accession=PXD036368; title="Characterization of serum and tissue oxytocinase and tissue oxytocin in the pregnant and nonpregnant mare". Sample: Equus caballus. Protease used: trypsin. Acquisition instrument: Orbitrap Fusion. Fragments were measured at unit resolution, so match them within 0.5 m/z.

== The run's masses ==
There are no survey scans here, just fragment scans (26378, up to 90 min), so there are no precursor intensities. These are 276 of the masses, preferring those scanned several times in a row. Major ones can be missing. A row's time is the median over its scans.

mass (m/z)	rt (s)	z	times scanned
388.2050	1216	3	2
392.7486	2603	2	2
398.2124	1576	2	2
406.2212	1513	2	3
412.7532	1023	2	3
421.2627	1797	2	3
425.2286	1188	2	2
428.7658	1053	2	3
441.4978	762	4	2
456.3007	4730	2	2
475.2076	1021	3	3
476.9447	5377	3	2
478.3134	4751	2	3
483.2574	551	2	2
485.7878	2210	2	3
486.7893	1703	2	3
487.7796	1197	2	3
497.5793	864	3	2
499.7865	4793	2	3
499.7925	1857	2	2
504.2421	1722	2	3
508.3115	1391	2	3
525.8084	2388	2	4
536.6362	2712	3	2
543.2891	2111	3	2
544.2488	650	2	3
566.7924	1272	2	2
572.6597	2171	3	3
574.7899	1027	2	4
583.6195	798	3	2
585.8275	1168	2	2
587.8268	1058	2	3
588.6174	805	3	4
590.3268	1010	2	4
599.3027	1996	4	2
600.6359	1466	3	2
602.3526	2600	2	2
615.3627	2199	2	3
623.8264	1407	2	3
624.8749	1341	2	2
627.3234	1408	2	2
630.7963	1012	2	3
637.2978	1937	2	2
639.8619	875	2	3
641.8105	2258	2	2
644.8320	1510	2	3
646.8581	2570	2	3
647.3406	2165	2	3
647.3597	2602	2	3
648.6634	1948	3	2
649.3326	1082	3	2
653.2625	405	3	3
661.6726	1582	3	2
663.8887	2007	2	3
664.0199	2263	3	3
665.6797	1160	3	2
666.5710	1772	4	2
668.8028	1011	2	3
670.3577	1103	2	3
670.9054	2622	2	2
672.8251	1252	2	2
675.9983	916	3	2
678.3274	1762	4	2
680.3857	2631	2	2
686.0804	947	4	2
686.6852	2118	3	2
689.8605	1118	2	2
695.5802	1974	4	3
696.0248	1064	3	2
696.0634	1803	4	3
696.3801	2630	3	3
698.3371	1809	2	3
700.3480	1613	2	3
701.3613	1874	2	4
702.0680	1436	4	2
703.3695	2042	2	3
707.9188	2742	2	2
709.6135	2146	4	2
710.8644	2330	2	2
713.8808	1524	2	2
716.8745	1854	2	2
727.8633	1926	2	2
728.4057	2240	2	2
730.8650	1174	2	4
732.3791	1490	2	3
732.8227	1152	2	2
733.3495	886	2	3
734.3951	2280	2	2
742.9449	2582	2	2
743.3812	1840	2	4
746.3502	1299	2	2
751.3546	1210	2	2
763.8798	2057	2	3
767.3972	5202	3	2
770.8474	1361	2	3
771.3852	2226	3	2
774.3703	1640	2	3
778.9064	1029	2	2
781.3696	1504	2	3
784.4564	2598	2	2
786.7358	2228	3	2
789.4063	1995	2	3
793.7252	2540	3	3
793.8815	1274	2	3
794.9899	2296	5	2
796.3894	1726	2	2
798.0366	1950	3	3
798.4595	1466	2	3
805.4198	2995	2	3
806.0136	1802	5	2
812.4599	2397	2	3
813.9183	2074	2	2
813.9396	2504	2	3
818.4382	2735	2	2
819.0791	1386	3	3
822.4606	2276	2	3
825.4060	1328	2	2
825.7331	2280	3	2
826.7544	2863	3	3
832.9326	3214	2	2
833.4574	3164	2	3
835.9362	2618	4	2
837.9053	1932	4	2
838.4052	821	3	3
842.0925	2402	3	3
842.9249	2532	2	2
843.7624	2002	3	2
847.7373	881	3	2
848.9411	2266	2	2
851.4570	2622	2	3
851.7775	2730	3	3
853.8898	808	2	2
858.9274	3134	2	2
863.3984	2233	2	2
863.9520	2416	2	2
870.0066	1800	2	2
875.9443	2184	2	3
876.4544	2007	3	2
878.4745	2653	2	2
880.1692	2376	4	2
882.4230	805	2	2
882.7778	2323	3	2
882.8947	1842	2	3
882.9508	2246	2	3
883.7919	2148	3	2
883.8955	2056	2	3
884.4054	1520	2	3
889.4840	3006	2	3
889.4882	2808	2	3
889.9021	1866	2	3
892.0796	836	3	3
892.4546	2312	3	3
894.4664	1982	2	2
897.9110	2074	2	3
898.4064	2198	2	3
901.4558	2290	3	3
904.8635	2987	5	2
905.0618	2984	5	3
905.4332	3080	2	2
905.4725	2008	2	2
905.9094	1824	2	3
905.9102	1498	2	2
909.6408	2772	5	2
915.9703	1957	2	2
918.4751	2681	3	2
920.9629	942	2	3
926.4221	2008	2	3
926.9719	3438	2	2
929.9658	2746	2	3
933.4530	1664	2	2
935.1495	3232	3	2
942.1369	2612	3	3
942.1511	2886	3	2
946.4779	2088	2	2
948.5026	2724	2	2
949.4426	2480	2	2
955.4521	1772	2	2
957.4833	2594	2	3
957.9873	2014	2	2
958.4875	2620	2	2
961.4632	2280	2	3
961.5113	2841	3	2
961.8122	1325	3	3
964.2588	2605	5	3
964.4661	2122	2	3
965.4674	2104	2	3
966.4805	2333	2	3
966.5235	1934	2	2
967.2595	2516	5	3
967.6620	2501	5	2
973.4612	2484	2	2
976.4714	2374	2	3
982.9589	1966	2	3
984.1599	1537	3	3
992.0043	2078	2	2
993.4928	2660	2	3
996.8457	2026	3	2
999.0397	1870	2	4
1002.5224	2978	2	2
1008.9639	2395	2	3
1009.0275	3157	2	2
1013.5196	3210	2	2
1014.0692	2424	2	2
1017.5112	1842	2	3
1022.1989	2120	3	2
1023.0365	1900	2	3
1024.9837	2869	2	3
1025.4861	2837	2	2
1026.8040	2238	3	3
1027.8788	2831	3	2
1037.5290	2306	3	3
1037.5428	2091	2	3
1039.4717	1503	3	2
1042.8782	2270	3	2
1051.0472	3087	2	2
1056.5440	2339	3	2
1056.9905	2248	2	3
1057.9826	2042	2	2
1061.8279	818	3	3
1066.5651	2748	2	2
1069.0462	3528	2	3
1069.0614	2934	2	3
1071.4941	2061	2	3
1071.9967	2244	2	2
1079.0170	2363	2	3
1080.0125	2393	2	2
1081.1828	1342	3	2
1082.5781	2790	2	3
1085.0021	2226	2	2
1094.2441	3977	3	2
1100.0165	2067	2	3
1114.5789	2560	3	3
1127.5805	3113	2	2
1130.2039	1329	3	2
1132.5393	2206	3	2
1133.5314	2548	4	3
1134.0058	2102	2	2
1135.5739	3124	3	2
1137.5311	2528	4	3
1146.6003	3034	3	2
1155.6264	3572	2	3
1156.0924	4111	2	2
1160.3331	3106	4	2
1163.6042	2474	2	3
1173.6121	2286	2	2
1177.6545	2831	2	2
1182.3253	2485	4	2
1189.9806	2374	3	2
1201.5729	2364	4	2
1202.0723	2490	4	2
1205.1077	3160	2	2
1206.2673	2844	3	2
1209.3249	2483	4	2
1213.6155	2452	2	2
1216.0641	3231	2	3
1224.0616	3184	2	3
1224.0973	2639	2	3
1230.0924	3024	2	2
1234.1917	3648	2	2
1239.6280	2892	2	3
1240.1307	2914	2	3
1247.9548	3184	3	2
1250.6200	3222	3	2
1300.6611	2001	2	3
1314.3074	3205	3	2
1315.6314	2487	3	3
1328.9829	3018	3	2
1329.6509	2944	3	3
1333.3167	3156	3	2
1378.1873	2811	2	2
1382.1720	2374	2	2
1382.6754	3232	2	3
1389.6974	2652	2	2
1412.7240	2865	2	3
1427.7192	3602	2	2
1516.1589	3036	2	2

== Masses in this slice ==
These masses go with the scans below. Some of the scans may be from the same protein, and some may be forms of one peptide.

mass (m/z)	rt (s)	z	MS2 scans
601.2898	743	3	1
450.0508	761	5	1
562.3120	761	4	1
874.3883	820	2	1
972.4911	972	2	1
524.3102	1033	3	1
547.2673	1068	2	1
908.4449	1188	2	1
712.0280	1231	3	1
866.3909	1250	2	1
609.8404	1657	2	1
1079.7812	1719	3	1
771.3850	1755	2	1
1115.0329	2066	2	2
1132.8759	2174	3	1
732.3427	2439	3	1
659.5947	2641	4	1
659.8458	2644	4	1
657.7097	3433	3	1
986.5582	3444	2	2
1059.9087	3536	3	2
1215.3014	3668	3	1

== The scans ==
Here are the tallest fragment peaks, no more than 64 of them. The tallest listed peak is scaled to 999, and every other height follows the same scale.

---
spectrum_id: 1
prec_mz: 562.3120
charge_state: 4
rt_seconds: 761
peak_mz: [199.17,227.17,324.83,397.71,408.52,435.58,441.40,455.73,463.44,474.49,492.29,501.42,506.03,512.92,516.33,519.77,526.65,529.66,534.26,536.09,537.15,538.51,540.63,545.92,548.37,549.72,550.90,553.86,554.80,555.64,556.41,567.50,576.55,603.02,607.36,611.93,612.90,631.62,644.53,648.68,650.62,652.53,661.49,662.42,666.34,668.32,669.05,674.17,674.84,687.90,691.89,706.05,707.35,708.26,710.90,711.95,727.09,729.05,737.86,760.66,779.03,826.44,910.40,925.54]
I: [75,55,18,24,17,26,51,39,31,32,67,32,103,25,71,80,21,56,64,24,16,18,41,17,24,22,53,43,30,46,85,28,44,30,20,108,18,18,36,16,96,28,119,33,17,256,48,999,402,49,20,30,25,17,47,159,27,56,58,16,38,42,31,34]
Rank 1: IIAGDKEVVVAQNDKHTGPVR - very strong, 99%
Interpreted peaks: 674.17 y19³⁺; 711.95 y20³⁺; 661.49 y12²⁺; 611.93 y11²⁺; 650.62 y18³⁺; 199.17 a2; 227.17 b2; 710.90 y13²⁺; 826.44 b8; 925.54 b9; 548.37 b11²⁺

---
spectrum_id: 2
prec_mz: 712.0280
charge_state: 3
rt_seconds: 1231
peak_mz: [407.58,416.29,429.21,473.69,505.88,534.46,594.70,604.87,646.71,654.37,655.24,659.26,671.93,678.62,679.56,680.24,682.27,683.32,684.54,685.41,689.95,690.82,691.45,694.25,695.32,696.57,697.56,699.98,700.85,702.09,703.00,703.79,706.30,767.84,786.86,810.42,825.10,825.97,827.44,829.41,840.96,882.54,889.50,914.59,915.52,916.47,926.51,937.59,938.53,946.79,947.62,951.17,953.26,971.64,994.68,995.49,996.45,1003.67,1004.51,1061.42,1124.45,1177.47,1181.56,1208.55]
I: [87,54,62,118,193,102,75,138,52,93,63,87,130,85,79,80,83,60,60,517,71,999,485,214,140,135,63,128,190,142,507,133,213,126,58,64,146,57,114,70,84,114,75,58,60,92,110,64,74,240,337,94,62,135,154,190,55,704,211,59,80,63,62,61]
Rank 1: KLEDDILVM[Oxidation]DDQNNKLSK - very strong, 99%
Interpreted peaks: 1003.67 y17²⁺; 946.79 y8; 706.30 prec-H2O³⁺; 994.68 b17²⁺ or y17-H2O²⁺; 825.10 y14²⁺; 604.87 y10²⁺; 767.84 y13²⁺; 882.54 y15²⁺; 951.17 b16²⁺; 654.37 y11²⁺

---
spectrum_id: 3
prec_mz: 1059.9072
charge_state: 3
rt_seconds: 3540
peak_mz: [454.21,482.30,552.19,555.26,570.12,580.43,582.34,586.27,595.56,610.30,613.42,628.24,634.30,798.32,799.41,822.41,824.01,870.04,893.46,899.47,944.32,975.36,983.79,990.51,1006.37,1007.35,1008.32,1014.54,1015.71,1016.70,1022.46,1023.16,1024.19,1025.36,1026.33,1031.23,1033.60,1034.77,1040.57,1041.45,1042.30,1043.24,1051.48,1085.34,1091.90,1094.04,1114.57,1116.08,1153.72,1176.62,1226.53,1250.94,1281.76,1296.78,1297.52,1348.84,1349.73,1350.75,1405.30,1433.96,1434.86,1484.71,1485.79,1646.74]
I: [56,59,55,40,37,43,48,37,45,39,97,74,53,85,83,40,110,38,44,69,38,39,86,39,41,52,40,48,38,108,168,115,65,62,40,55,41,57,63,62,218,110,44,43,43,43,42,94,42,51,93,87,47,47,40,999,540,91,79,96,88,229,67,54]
Rank 1: LPTGLPVSLLTLYLDNNKISNIPDEYFK - strong, 90%
Interpreted peaks: 1348.84 y23²⁺; 1484.71 y26²⁺; 1022.46 y27³⁺; 613.42 y10²⁺; 1433.96 y25²⁺ or b26-H2O²⁺; 1250.94 y21²⁺; 798.32 y6; 1405.30 y24²⁺; 482.30 b5; 1296.78 b24²⁺; 893.46 y7-H2O; 1094.04 y18²⁺; 1033.60 b19²⁺; 586.27 y4

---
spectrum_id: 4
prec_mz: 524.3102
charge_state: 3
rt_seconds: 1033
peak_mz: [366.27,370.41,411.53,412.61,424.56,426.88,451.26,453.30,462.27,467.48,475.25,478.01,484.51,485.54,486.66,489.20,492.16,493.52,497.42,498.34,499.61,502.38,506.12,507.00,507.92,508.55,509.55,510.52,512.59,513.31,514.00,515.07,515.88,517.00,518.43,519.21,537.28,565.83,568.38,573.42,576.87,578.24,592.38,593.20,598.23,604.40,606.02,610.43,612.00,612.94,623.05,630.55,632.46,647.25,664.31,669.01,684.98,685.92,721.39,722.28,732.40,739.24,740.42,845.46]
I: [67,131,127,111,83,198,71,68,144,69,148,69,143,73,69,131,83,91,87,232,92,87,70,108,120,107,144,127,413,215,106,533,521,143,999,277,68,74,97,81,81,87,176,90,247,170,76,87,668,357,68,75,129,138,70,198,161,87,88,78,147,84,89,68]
Rank 1: KKLEVQLQELQSK - very strong, 99%
Interpreted peaks: 518.43 prec-H2O³⁺; 604.40 y5; 475.25 y4; 732.40 y6; 484.51 b8²⁺; 370.41 b3; 845.46 y7

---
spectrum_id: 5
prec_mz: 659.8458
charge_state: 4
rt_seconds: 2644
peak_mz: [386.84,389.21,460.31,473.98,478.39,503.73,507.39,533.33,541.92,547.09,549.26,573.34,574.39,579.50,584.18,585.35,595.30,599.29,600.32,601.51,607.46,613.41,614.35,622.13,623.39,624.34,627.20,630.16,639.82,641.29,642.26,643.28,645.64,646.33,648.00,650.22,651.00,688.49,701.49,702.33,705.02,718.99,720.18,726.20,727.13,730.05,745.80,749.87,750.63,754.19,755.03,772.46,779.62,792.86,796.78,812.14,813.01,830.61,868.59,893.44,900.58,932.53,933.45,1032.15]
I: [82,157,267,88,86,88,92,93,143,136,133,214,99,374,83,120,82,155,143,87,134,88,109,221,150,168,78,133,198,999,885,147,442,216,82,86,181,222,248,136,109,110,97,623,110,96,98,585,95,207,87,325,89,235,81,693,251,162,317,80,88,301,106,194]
Rank 1: KLDGEASDLHEQIADLQAQIAELK isolated at M+1 - very strong, 99%
Interpreted peaks: 812.14 b15²⁺; 726.20 b20³⁺; 749.87 b21³⁺; 645.64 b18³⁺ or y17³⁺; 579.50 b16³⁺; 772.46 y7; 868.59 b16²⁺; 932.53 b17²⁺; 460.31 y4; 701.49 y6 or b7; 573.34 y5; 1032.15 b19²⁺; 389.21 y3; 718.99 b13²⁺; 614.35 b6; 574.39 y5 M+1; 900.58 y8

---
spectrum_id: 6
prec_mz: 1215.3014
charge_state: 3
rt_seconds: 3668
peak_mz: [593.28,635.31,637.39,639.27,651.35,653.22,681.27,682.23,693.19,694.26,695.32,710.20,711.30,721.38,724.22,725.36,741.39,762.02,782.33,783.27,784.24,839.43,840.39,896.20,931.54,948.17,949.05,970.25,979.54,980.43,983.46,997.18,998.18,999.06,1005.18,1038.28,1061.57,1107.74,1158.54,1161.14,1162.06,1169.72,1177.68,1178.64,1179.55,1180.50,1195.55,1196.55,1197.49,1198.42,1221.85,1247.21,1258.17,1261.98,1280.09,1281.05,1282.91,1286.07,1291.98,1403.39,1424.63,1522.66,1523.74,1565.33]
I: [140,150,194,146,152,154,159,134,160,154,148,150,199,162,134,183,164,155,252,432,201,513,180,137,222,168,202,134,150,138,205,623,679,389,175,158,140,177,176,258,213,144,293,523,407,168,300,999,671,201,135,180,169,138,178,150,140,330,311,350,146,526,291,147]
Rank 1: M[Oxidation]SQYANLLAAQGSIAAALAFLPENTNQPNIVQLR - weak, 60%
Interpreted peaks: 1522.66 y13; 839.43 y7; 1403.39 b27²⁺; 1523.74 y13 M+1; 931.54 b19²⁺; 711.30 b6; 725.36 y6-NH3; 840.39 y7 M+1; 1005.18 b20²⁺; 693.19 b6-H2O; 762.02 y13²⁺; 1565.33 b30²⁺; 1061.57 b21²⁺ or b10-H2O; 896.20 b18²⁺

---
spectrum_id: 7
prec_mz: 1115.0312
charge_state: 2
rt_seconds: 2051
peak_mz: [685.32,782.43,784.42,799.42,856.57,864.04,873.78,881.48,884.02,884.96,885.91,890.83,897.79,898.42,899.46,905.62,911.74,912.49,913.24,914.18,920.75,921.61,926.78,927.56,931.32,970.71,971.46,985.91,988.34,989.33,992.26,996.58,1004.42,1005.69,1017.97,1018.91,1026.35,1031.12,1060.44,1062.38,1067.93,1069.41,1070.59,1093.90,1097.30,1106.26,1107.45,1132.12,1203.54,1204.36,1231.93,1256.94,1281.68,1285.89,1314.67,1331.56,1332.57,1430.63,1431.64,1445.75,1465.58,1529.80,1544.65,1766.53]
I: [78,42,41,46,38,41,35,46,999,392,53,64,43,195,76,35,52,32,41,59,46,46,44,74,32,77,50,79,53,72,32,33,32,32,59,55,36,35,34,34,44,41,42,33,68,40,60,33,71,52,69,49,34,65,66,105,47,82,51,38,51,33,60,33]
Rank 1: SDQLQQVVQSQGFVSYC[Carbamidomethyl]QK - strong, 90%
Interpreted peaks: 898.42 b8; 1331.56 y11; 1430.63 y12; 685.32 y5; 899.46 b8 M+1; 1203.54 y10; 1544.65 b14; 988.34 y8; 1204.36 y10 M+1; 1431.64 y12 M+1; 1332.57 y11 M+1; 881.48 b8-NH3; 799.42 b7; 782.43 b7-NH3; 784.42 y6; 1445.75 b13; 1529.80 y13; 931.32 y7

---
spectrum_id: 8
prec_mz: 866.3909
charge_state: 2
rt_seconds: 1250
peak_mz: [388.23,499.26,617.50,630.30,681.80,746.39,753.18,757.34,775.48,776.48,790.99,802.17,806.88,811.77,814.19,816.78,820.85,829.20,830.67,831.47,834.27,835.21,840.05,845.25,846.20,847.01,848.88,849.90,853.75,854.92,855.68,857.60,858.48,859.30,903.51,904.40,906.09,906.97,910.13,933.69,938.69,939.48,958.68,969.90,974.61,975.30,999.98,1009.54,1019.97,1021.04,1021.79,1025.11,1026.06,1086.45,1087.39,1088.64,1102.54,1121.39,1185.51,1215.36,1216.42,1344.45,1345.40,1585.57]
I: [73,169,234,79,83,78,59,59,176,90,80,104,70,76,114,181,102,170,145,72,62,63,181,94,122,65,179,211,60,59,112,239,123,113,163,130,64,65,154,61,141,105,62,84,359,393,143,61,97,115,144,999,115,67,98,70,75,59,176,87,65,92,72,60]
Rank 1: [Gln->pyro-Glu]-QEEEMQAKEEELQK - very strong, 99%
Interpreted peaks: 974.61 y8; 857.60 prec-H2O²⁺; 617.50 y10²⁺; 775.48 y6; 499.26 b4; 903.51 y7; 776.48 y6 M+1; 630.30 b5; 746.39 y12²⁺; 1102.54 y9; 388.23 y3; 1086.45 b9

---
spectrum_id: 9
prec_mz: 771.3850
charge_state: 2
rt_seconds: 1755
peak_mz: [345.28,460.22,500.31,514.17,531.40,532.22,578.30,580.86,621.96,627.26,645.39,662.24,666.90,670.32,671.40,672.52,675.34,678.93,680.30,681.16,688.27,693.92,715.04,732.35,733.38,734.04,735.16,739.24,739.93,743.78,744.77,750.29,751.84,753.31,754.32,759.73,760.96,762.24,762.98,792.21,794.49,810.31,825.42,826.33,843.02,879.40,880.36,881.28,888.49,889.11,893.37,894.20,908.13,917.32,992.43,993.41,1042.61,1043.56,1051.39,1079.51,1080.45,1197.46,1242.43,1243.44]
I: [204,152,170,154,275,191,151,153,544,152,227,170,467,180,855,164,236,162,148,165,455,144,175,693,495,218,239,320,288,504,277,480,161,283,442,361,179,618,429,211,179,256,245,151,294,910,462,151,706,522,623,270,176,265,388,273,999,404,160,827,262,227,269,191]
Rank 1: ISVYSIM[Oxidation]GGSADGLR - very strong, 99%
Interpreted peaks: 879.40 y9; 671.40 y13²⁺; 1079.51 y11; 732.35 y8; 762.24 prec-H2O²⁺; 621.96 y12²⁺; 880.36 y9 M+1; 992.43 y10; 531.40 y5; 1242.43 y12; 1080.45 y11 M+1; 810.31 b7; 675.34 y7; 1197.46 b12; 645.39 b6-H2O; 345.28 y3; 1243.44 y12 M+1; 715.04 y14²⁺; 514.17 y5-NH3; 460.22 y4

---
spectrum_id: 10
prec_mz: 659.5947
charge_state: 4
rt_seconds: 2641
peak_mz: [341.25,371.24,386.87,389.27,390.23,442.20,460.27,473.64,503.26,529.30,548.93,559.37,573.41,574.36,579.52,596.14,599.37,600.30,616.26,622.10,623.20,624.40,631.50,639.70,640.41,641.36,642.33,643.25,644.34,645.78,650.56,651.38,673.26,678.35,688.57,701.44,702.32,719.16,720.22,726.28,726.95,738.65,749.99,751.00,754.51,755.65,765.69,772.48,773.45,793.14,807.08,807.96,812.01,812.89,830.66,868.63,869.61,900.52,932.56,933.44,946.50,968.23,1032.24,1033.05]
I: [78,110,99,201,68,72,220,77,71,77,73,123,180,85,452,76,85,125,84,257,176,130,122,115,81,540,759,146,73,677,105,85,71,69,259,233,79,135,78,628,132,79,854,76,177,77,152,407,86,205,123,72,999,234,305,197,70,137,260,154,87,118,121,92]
Rank 1: KLDGEASDLHEQIADLQAQIAELK - very strong, 99%
Interpreted peaks: 812.01 b15²⁺; 749.99 b21³⁺; 645.78 y17³⁺ or b18³⁺; 726.28 b20³⁺; 579.52 b16³⁺; 772.48 y7; 932.56 b17²⁺; 701.44 y6; 460.27 y4; 389.27 y3; 868.63 b16²⁺; 573.41 y5; 754.51 b14²⁺ or y7-H2O; 900.52 y8; 719.16 b13²⁺; 1032.24 b19²⁺; 968.23 y17²⁺ or b18²⁺; 371.24 y3-H2O; 386.87 y7²⁺; 773.45 y7 M+1; 574.36 y5 M+1; 702.32 y6 M+1; 390.23 y3 M+1

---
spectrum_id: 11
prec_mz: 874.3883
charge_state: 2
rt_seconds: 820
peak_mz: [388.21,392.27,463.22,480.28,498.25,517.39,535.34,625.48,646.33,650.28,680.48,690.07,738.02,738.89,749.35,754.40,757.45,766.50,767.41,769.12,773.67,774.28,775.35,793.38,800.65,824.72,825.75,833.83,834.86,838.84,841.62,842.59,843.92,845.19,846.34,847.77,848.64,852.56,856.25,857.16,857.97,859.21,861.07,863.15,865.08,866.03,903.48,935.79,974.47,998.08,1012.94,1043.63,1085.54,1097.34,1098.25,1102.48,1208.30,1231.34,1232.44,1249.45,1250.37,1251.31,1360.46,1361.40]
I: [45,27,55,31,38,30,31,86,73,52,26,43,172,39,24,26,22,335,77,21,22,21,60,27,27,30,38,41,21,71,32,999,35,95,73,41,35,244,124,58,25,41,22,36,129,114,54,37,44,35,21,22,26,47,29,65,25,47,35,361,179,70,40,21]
Compared with scan 8, this peptide measures about 15.99 Da heavier. Shared peaks include scan 8's y3, y6, y7 and y8. Moved by the same mass, divided by the ion's charge: that scan's y10²⁺ to 625.48.
Rank 1: [Gln->pyro-Glu]-QEEEM[Oxidation]QAKEEELQK - very strong, 99%
Interpreted peaks: 1249.45 y10; 1250.37 y10 M+1; 865.08 prec-H2O²⁺; 845.19 b7; 625.48 y10²⁺; 775.35 y6; 903.48 y7; 388.21 y3; 974.47 y8; 1360.46 b11; 517.39 y4; 774.28 b6; 1361.40 b11 M+1

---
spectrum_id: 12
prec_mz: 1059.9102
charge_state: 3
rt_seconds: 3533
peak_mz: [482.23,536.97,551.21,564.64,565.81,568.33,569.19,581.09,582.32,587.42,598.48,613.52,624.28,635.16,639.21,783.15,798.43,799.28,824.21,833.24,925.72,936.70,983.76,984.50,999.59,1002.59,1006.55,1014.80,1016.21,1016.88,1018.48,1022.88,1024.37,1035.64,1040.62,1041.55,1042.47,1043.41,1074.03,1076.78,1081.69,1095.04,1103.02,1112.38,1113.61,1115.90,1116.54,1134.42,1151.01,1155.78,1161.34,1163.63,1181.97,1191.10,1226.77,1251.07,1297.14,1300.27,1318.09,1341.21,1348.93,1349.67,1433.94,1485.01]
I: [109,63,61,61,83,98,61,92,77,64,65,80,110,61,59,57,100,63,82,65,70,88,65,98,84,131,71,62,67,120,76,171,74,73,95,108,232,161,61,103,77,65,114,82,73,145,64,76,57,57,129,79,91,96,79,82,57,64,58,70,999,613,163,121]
The same precursor as scan 3 and at about the same time. The peaks in common include scan 3's b5, y6, y10²⁺, y21²⁺ and y23²⁺.
Rank 1: LPTGLPVSLLTLYLDNNKISNIPDEYFK - strong, 90%
Interpreted peaks: 1348.93 y23²⁺; 1433.94 y25²⁺ or b26-H2O²⁺; 482.23 b5; 798.43 y6; 568.33 y4-H2O; 1191.10 b22²⁺; 1251.07 y21²⁺; 1112.38 y9; 613.52 y10²⁺; 1134.42 b21²⁺; 1300.27 y22²⁺; 799.28 y6 M+1

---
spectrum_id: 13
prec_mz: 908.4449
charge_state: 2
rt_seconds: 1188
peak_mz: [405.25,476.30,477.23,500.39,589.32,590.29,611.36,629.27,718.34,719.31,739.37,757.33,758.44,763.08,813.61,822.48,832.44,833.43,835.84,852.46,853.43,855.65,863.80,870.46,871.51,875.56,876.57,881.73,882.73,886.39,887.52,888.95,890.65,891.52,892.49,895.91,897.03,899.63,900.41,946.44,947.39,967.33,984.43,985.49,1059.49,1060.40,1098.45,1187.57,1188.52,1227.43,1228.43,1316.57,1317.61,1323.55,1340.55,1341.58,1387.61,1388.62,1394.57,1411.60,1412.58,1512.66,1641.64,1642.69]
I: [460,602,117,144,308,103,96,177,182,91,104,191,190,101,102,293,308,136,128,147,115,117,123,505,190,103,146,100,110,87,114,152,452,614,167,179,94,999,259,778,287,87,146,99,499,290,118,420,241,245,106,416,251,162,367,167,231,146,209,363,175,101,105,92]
Rank 1: ATQQAEQLNNELATER - very strong, 99%
Interpreted peaks: 899.63 prec-H2O²⁺; 946.44 y8; 476.30 y4; 870.46 b8; 1059.49 y9; 405.25 y3; 1187.57 y10; 1316.57 y11; 1340.55 b12; 1411.60 b13; 589.32 y5; 832.44 y7; 822.48 y14²⁺; 1060.40 y9 M+1; 947.39 y8 M+1; 1317.61 y11 M+1; 1227.43 b11; 1188.52 y10 M+1; 1387.61 y12; 1394.57 b13-NH3; 757.33 b7; 871.51 b8 M+1; 718.34 y6; 629.27 b6; 1412.58 b13 M+1; 1341.58 b12 M+1; 1323.55 b12-NH3; 852.46 b8-H2O; 1388.62 y12 M+1; 984.43 b9; 833.43 y7 M+1; 1098.45 b10; 477.23 y4 M+1; 1228.43 b11 M+1; 1641.64 b15; 739.37 b7-H2O; 590.29 y5 M+1; 1512.66 b14; 985.49 b9 M+1; 1642.69 b15 M+1; 719.31 y6 M+1; 967.33 b9-NH3

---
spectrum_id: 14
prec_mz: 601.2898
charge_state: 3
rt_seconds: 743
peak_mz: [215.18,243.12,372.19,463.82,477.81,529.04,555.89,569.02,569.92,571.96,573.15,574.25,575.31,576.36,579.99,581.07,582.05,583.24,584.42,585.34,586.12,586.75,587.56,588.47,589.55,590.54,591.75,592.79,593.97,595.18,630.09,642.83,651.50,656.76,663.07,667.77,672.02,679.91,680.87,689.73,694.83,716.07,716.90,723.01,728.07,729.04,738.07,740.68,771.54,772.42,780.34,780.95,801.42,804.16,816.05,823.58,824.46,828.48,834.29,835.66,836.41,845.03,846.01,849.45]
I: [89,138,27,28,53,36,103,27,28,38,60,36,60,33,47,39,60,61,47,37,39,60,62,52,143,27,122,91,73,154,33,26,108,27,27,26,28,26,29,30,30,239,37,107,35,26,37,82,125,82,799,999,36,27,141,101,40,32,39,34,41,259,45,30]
Rank 1: LEEEEDRGQQLQAEK - very strong, 99%
Interpreted peaks: 780.34 y13²⁺; 845.03 y14²⁺; 716.07 y12²⁺; 243.12 b2; 771.54 y13-H2O²⁺; 651.50 y11²⁺; 215.18 a2; 372.19 b3

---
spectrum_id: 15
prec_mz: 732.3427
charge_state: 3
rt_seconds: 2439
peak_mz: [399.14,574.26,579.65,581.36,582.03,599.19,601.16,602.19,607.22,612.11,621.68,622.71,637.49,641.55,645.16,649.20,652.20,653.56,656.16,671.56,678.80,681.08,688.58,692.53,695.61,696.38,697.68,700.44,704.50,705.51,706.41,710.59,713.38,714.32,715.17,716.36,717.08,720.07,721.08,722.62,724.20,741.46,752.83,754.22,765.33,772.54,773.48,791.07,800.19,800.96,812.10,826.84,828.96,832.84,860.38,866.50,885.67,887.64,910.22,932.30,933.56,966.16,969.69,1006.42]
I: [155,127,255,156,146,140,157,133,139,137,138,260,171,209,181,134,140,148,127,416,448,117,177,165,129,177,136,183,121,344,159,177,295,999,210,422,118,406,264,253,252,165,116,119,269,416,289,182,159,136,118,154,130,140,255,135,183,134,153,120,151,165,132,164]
Rank 1: unidentified

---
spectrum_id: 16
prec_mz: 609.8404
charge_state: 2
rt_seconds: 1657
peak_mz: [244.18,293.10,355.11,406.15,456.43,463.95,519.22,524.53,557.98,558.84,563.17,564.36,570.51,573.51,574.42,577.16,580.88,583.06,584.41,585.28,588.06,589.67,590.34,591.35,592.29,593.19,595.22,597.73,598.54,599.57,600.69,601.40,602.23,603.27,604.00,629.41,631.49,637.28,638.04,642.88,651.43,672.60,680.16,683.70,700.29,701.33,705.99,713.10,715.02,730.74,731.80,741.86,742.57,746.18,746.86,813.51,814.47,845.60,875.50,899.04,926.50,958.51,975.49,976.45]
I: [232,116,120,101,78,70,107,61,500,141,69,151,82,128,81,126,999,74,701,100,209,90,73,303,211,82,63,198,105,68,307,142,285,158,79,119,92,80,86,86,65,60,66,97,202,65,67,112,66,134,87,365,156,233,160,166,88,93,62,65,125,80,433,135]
Rank 1: YEILASNAIPK - very strong, 99%
Interpreted peaks: 975.49 b9; 600.69 prec-H2O²⁺; 244.18 y2; 700.29 y7; 813.51 y8; 976.45 b9 M+1; 926.50 y9; 629.41 y6; 293.10 b2; 519.22 b4; 406.15 b3; 814.47 y8 M+1; 958.51 b9-NH3; 590.34 b5; 463.95 y9²⁺; 701.33 y7 M+1

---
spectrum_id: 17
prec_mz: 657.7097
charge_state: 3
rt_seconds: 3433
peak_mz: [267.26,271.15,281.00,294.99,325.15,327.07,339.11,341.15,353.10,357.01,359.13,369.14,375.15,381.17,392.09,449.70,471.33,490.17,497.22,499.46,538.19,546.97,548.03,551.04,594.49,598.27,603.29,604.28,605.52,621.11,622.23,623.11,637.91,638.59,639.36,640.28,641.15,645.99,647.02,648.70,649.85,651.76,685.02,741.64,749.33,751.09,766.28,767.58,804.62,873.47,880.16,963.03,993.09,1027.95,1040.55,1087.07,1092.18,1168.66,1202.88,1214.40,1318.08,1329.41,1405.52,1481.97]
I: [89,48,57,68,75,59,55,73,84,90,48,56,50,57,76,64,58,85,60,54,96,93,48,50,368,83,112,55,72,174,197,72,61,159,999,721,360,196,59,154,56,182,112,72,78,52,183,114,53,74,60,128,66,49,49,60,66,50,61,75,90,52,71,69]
Rank 1: LPTGLPVSLLTLYLDNNK - very strong, 99%
Interpreted peaks: 594.49 b12-H2O²⁺; 766.28 y6; 651.76 prec-H2O³⁺; 638.59 y11-H2O²⁺; 603.29 y5; 685.02 b13²⁺; 546.97 b11²⁺; 357.01 y3-H2O; 490.17 y4; 749.33 y6-NH3; 741.64 b14²⁺; 1481.97 b14; 369.14 b4; 604.28 y5 M+1; 375.15 y3

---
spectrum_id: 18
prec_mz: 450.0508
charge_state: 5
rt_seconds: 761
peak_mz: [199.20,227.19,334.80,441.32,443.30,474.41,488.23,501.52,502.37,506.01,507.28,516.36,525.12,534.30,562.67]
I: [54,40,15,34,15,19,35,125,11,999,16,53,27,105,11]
Rank 1: IIAGDKEVVVAQNDKHTGPVR - weak, 60%
Interpreted peaks: 501.52 y14-H2O³⁺; 199.20 a2; 227.19 b2; 441.32 y12³⁺

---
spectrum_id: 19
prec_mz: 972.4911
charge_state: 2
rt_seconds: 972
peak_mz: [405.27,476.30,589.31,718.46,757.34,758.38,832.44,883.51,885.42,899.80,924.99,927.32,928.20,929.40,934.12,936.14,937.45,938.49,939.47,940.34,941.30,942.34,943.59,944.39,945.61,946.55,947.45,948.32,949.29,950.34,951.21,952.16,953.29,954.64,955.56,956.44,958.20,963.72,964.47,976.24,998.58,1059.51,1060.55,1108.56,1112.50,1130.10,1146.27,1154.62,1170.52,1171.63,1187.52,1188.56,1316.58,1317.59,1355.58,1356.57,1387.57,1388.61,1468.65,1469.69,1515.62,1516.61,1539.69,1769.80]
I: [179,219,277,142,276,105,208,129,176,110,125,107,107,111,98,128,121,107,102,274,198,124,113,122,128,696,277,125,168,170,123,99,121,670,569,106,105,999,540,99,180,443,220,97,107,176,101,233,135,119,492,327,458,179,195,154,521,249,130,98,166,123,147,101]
Relative to scan 13, this peptide measures about 128.09 Da heavier. Recurring here: that scan's y5, y6, y7, y8, y9, y10, y11 and y12. Moved by the same mass: that scan's b6 to 757.34 (b7 here), b7 to 885.42 (b8 here), b8 to 998.58 (b9 here), b9 to 1112.50 (b10 here), b11 to 1355.58 (b12 here).
Rank 1: KATQQAEQLNNELATER - very strong, 99%
Interpreted peaks: 963.72 prec-H2O²⁺; 946.55 y8; 1387.57 y12; 1187.52 y10; 1316.58 y11; 1059.51 y9; 1188.56 y10 M+1; 589.31 y5; 947.45 y8 M+1; 757.34 b7; 1388.61 y12 M+1; 1060.55 y9 M+1; 476.30 y4; 832.44 y7; 1355.58 b12; 998.58 b9; 1317.59 y11 M+1; 405.27 y3; 885.42 b8; 1515.62 y13; 1356.57 b12 M+1; 1539.69 b14; 718.46 y6; 1170.52 y10-NH3; 1468.65 b13; 1516.61 y13 M+1; 1171.63 y10-NH3 M+1; 929.40 y8-NH3; 1112.50 b10; 758.38 b7 M+1; 1769.80 b16; 1469.69 b13 M+1

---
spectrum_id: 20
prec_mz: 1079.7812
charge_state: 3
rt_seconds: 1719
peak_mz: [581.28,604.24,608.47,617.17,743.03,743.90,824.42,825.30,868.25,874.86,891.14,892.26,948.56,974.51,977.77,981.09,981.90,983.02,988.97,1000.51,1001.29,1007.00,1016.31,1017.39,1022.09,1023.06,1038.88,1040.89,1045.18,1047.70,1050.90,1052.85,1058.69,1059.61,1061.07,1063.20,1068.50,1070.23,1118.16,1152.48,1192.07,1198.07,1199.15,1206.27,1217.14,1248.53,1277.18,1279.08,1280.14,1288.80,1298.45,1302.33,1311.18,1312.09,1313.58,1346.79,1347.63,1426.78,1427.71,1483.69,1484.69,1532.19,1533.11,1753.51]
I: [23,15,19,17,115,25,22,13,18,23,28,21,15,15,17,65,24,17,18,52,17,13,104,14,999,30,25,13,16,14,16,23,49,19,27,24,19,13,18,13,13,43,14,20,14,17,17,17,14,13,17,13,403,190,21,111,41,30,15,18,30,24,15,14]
Rank 1: SSPNC[Carbamidomethyl]APEC[Carbamidomethyl]NC[Carbamidomethyl]PESYPTAM[Oxidation]YC[Carbamidomethyl]DELKLK - very strong, 99%
Interpreted peaks: 1022.09 y25³⁺; 1311.18 y21²⁺; 743.03 y12²⁺; 1346.79 y22²⁺; 981.09 y16²⁺; 1198.07 y19²⁺; 1426.78 y23²⁺; 1484.69 y12; 1061.07 y17²⁺; 1532.19 y25²⁺; 824.42 y13²⁺

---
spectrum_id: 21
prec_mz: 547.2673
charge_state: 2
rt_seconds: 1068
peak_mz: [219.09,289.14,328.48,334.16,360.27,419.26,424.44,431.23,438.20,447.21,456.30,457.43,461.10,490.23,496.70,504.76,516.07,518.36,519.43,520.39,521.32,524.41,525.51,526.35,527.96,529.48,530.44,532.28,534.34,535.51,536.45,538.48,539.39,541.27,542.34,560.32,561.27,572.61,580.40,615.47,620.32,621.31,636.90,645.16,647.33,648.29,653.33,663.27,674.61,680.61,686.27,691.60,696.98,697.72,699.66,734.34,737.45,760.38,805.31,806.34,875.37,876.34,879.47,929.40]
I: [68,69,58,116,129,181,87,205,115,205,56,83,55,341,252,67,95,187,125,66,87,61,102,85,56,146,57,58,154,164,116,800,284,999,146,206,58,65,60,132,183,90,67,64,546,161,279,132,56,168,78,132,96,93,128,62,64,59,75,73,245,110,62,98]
Rank 1: FADLSEAANR - very strong, 99%
Interpreted peaks: 538.48 prec-H2O²⁺; 647.33 y6; 875.37 y8; 560.32 y5; 431.23 y4; 447.21 b4; 419.26 a4; 648.29 y6 M+1; 534.34 b5; 663.27 b6; 360.27 y3; 334.16 b3; 438.20 y8²⁺; 876.34 y8 M+1; 929.40 y9-NH3; 805.31 b8; 289.14 y2; 219.09 b2; 734.34 b7; 760.38 y7; 561.27 y5 M+1

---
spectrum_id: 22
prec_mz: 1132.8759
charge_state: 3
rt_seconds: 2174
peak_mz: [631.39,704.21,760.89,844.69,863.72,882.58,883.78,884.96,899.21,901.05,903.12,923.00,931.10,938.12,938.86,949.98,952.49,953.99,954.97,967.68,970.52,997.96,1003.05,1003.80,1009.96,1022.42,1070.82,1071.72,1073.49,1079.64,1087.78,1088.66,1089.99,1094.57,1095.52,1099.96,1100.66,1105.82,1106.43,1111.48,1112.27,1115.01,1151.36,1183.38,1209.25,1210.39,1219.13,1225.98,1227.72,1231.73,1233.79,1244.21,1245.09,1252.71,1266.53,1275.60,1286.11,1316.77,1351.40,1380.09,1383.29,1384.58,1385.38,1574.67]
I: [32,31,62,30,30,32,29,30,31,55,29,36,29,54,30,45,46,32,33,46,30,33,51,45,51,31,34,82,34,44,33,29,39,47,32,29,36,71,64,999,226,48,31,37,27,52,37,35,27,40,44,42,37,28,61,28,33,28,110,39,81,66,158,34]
Rank 1: LQEEM[Oxidation]VQREEAESTLQSFRQDVDNASLAR isolated at M+1 - weak, 55%
Interpreted peaks: 1071.72 y10-NH3; 1383.29 b23²⁺; 631.39 y6

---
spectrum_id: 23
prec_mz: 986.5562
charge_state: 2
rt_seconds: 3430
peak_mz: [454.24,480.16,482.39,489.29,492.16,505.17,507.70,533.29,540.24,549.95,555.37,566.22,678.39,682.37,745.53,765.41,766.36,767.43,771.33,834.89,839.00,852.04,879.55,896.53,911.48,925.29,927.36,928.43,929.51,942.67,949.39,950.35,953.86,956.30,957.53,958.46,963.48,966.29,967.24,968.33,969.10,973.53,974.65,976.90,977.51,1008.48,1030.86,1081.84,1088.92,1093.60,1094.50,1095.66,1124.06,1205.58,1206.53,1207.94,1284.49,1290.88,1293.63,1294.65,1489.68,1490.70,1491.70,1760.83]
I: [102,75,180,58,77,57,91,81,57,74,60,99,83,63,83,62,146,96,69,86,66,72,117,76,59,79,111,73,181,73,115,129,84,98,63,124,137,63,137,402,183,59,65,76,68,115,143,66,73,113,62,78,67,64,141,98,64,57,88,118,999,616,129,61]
Rank 1: LPTGLPVSLLTLYLDNNK isolated at M+1 - weak, 40%
Interpreted peaks: 1489.68 y13; 1490.70 y13 M+1; 929.51 y17²⁺; 482.39 b5; 766.36 y6; 1206.53 y10; 963.48 y8-NH3; 879.55 y7; 1093.60 y9; 454.24 a5; 1293.63 y11; 745.53 y13²⁺; 678.39 b7; 1205.58 b12; 765.41 b8; 1094.50 y9 M+1; 1760.83 y16; 973.53 b10-H2O

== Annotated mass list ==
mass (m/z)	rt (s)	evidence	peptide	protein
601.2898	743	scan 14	LEEEEDRGQQLQAEK	MYH11
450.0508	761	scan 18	IIAGDKEVVVAQNDKHTGPVR (uncertain)	SEC31A, if the peptide is right
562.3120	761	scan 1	IIAGDKEVVVAQNDKHTGPVR	SEC31A
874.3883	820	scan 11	[Gln->pyro-Glu]-QEEEM[Oxidation]QAKEEELQK	MYH11
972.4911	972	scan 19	KATQQAEQLNNELATER	MYH11
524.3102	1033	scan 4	KKLEVQLQELQSK	MYH11
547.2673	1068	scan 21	FADLSEAANR	VIM
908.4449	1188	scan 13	ATQQAEQLNNELATER	MYH11
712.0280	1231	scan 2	KLEDDILVM[Oxidation]DDQNNKLSK	MYH11
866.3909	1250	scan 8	[Gln->pyro-Glu]-QEEEMQAKEEELQK	MYH11
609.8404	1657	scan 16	YEILASNAIPK	MYH11
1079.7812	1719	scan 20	SSPNC[Carbamidomethyl]APEC[Carbamidomethyl]NC[Carbamidomethyl]PESYPTAM[Oxidation]YC[Carbamidomethyl]DELKLK	LUM
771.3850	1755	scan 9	ISVYSIM[Oxidation]GGSADGLR	SEC31A
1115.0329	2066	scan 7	SDQLQQVVQSQGFVSYC[Carbamidomethyl]QK	SEC31A
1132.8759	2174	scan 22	LQEEM[Oxidation]VQREEAESTLQSFRQDVDNASLAR isolated at M+1 (uncertain)	VIM, if the peptide is right
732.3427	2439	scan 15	unlabelled	-
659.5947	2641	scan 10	KLDGEASDLHEQIADLQAQIAELK	MYH11
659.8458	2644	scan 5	KLDGEASDLHEQIADLQAQIAELK isolated at M+1	MYH11
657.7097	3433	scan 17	LPTGLPVSLLTLYLDNNK	LUM
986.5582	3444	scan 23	LPTGLPVSLLTLYLDNNK isolated at M+1 (only a guess)	LUM, if the peptide is right
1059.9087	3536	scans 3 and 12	LPTGLPVSLLTLYLDNNKISNIPDEYFK	LUM
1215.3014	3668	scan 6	M[Oxidation]SQYANLLAAQGSIAAALAFLPENTNQPNIVQLR (uncertain)	SEC31A, if the peptide is right

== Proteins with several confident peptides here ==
- Scans 1, 7 and 9: 3 peptides of Protein transport protein Sec31A (SEC31A, F6Q3I9). These scans cover residues 106-126, 328-342 and 442-460 of its 1252 residues. Scans 6 and 18 may belong here too.
- Scans 2, 4, 5, 8, 10, 11, 13, 14, 16 and 19: 8 peptides of Myosin-11 (MYH11, A0A5F5PQB1). These scans cover residues 735-745, 857-870, 938-952, 989-1006, 1066-1089, 1262-1274 and 1768-1784 of its 1979 residues.
- Scans 3, 12, 17 and 20: 3 peptides of Lumican (LUM, A0A9L0T021). These scans cover residues 49-75 and 215-242 of its 354 residues. Scan 23 may belong here too.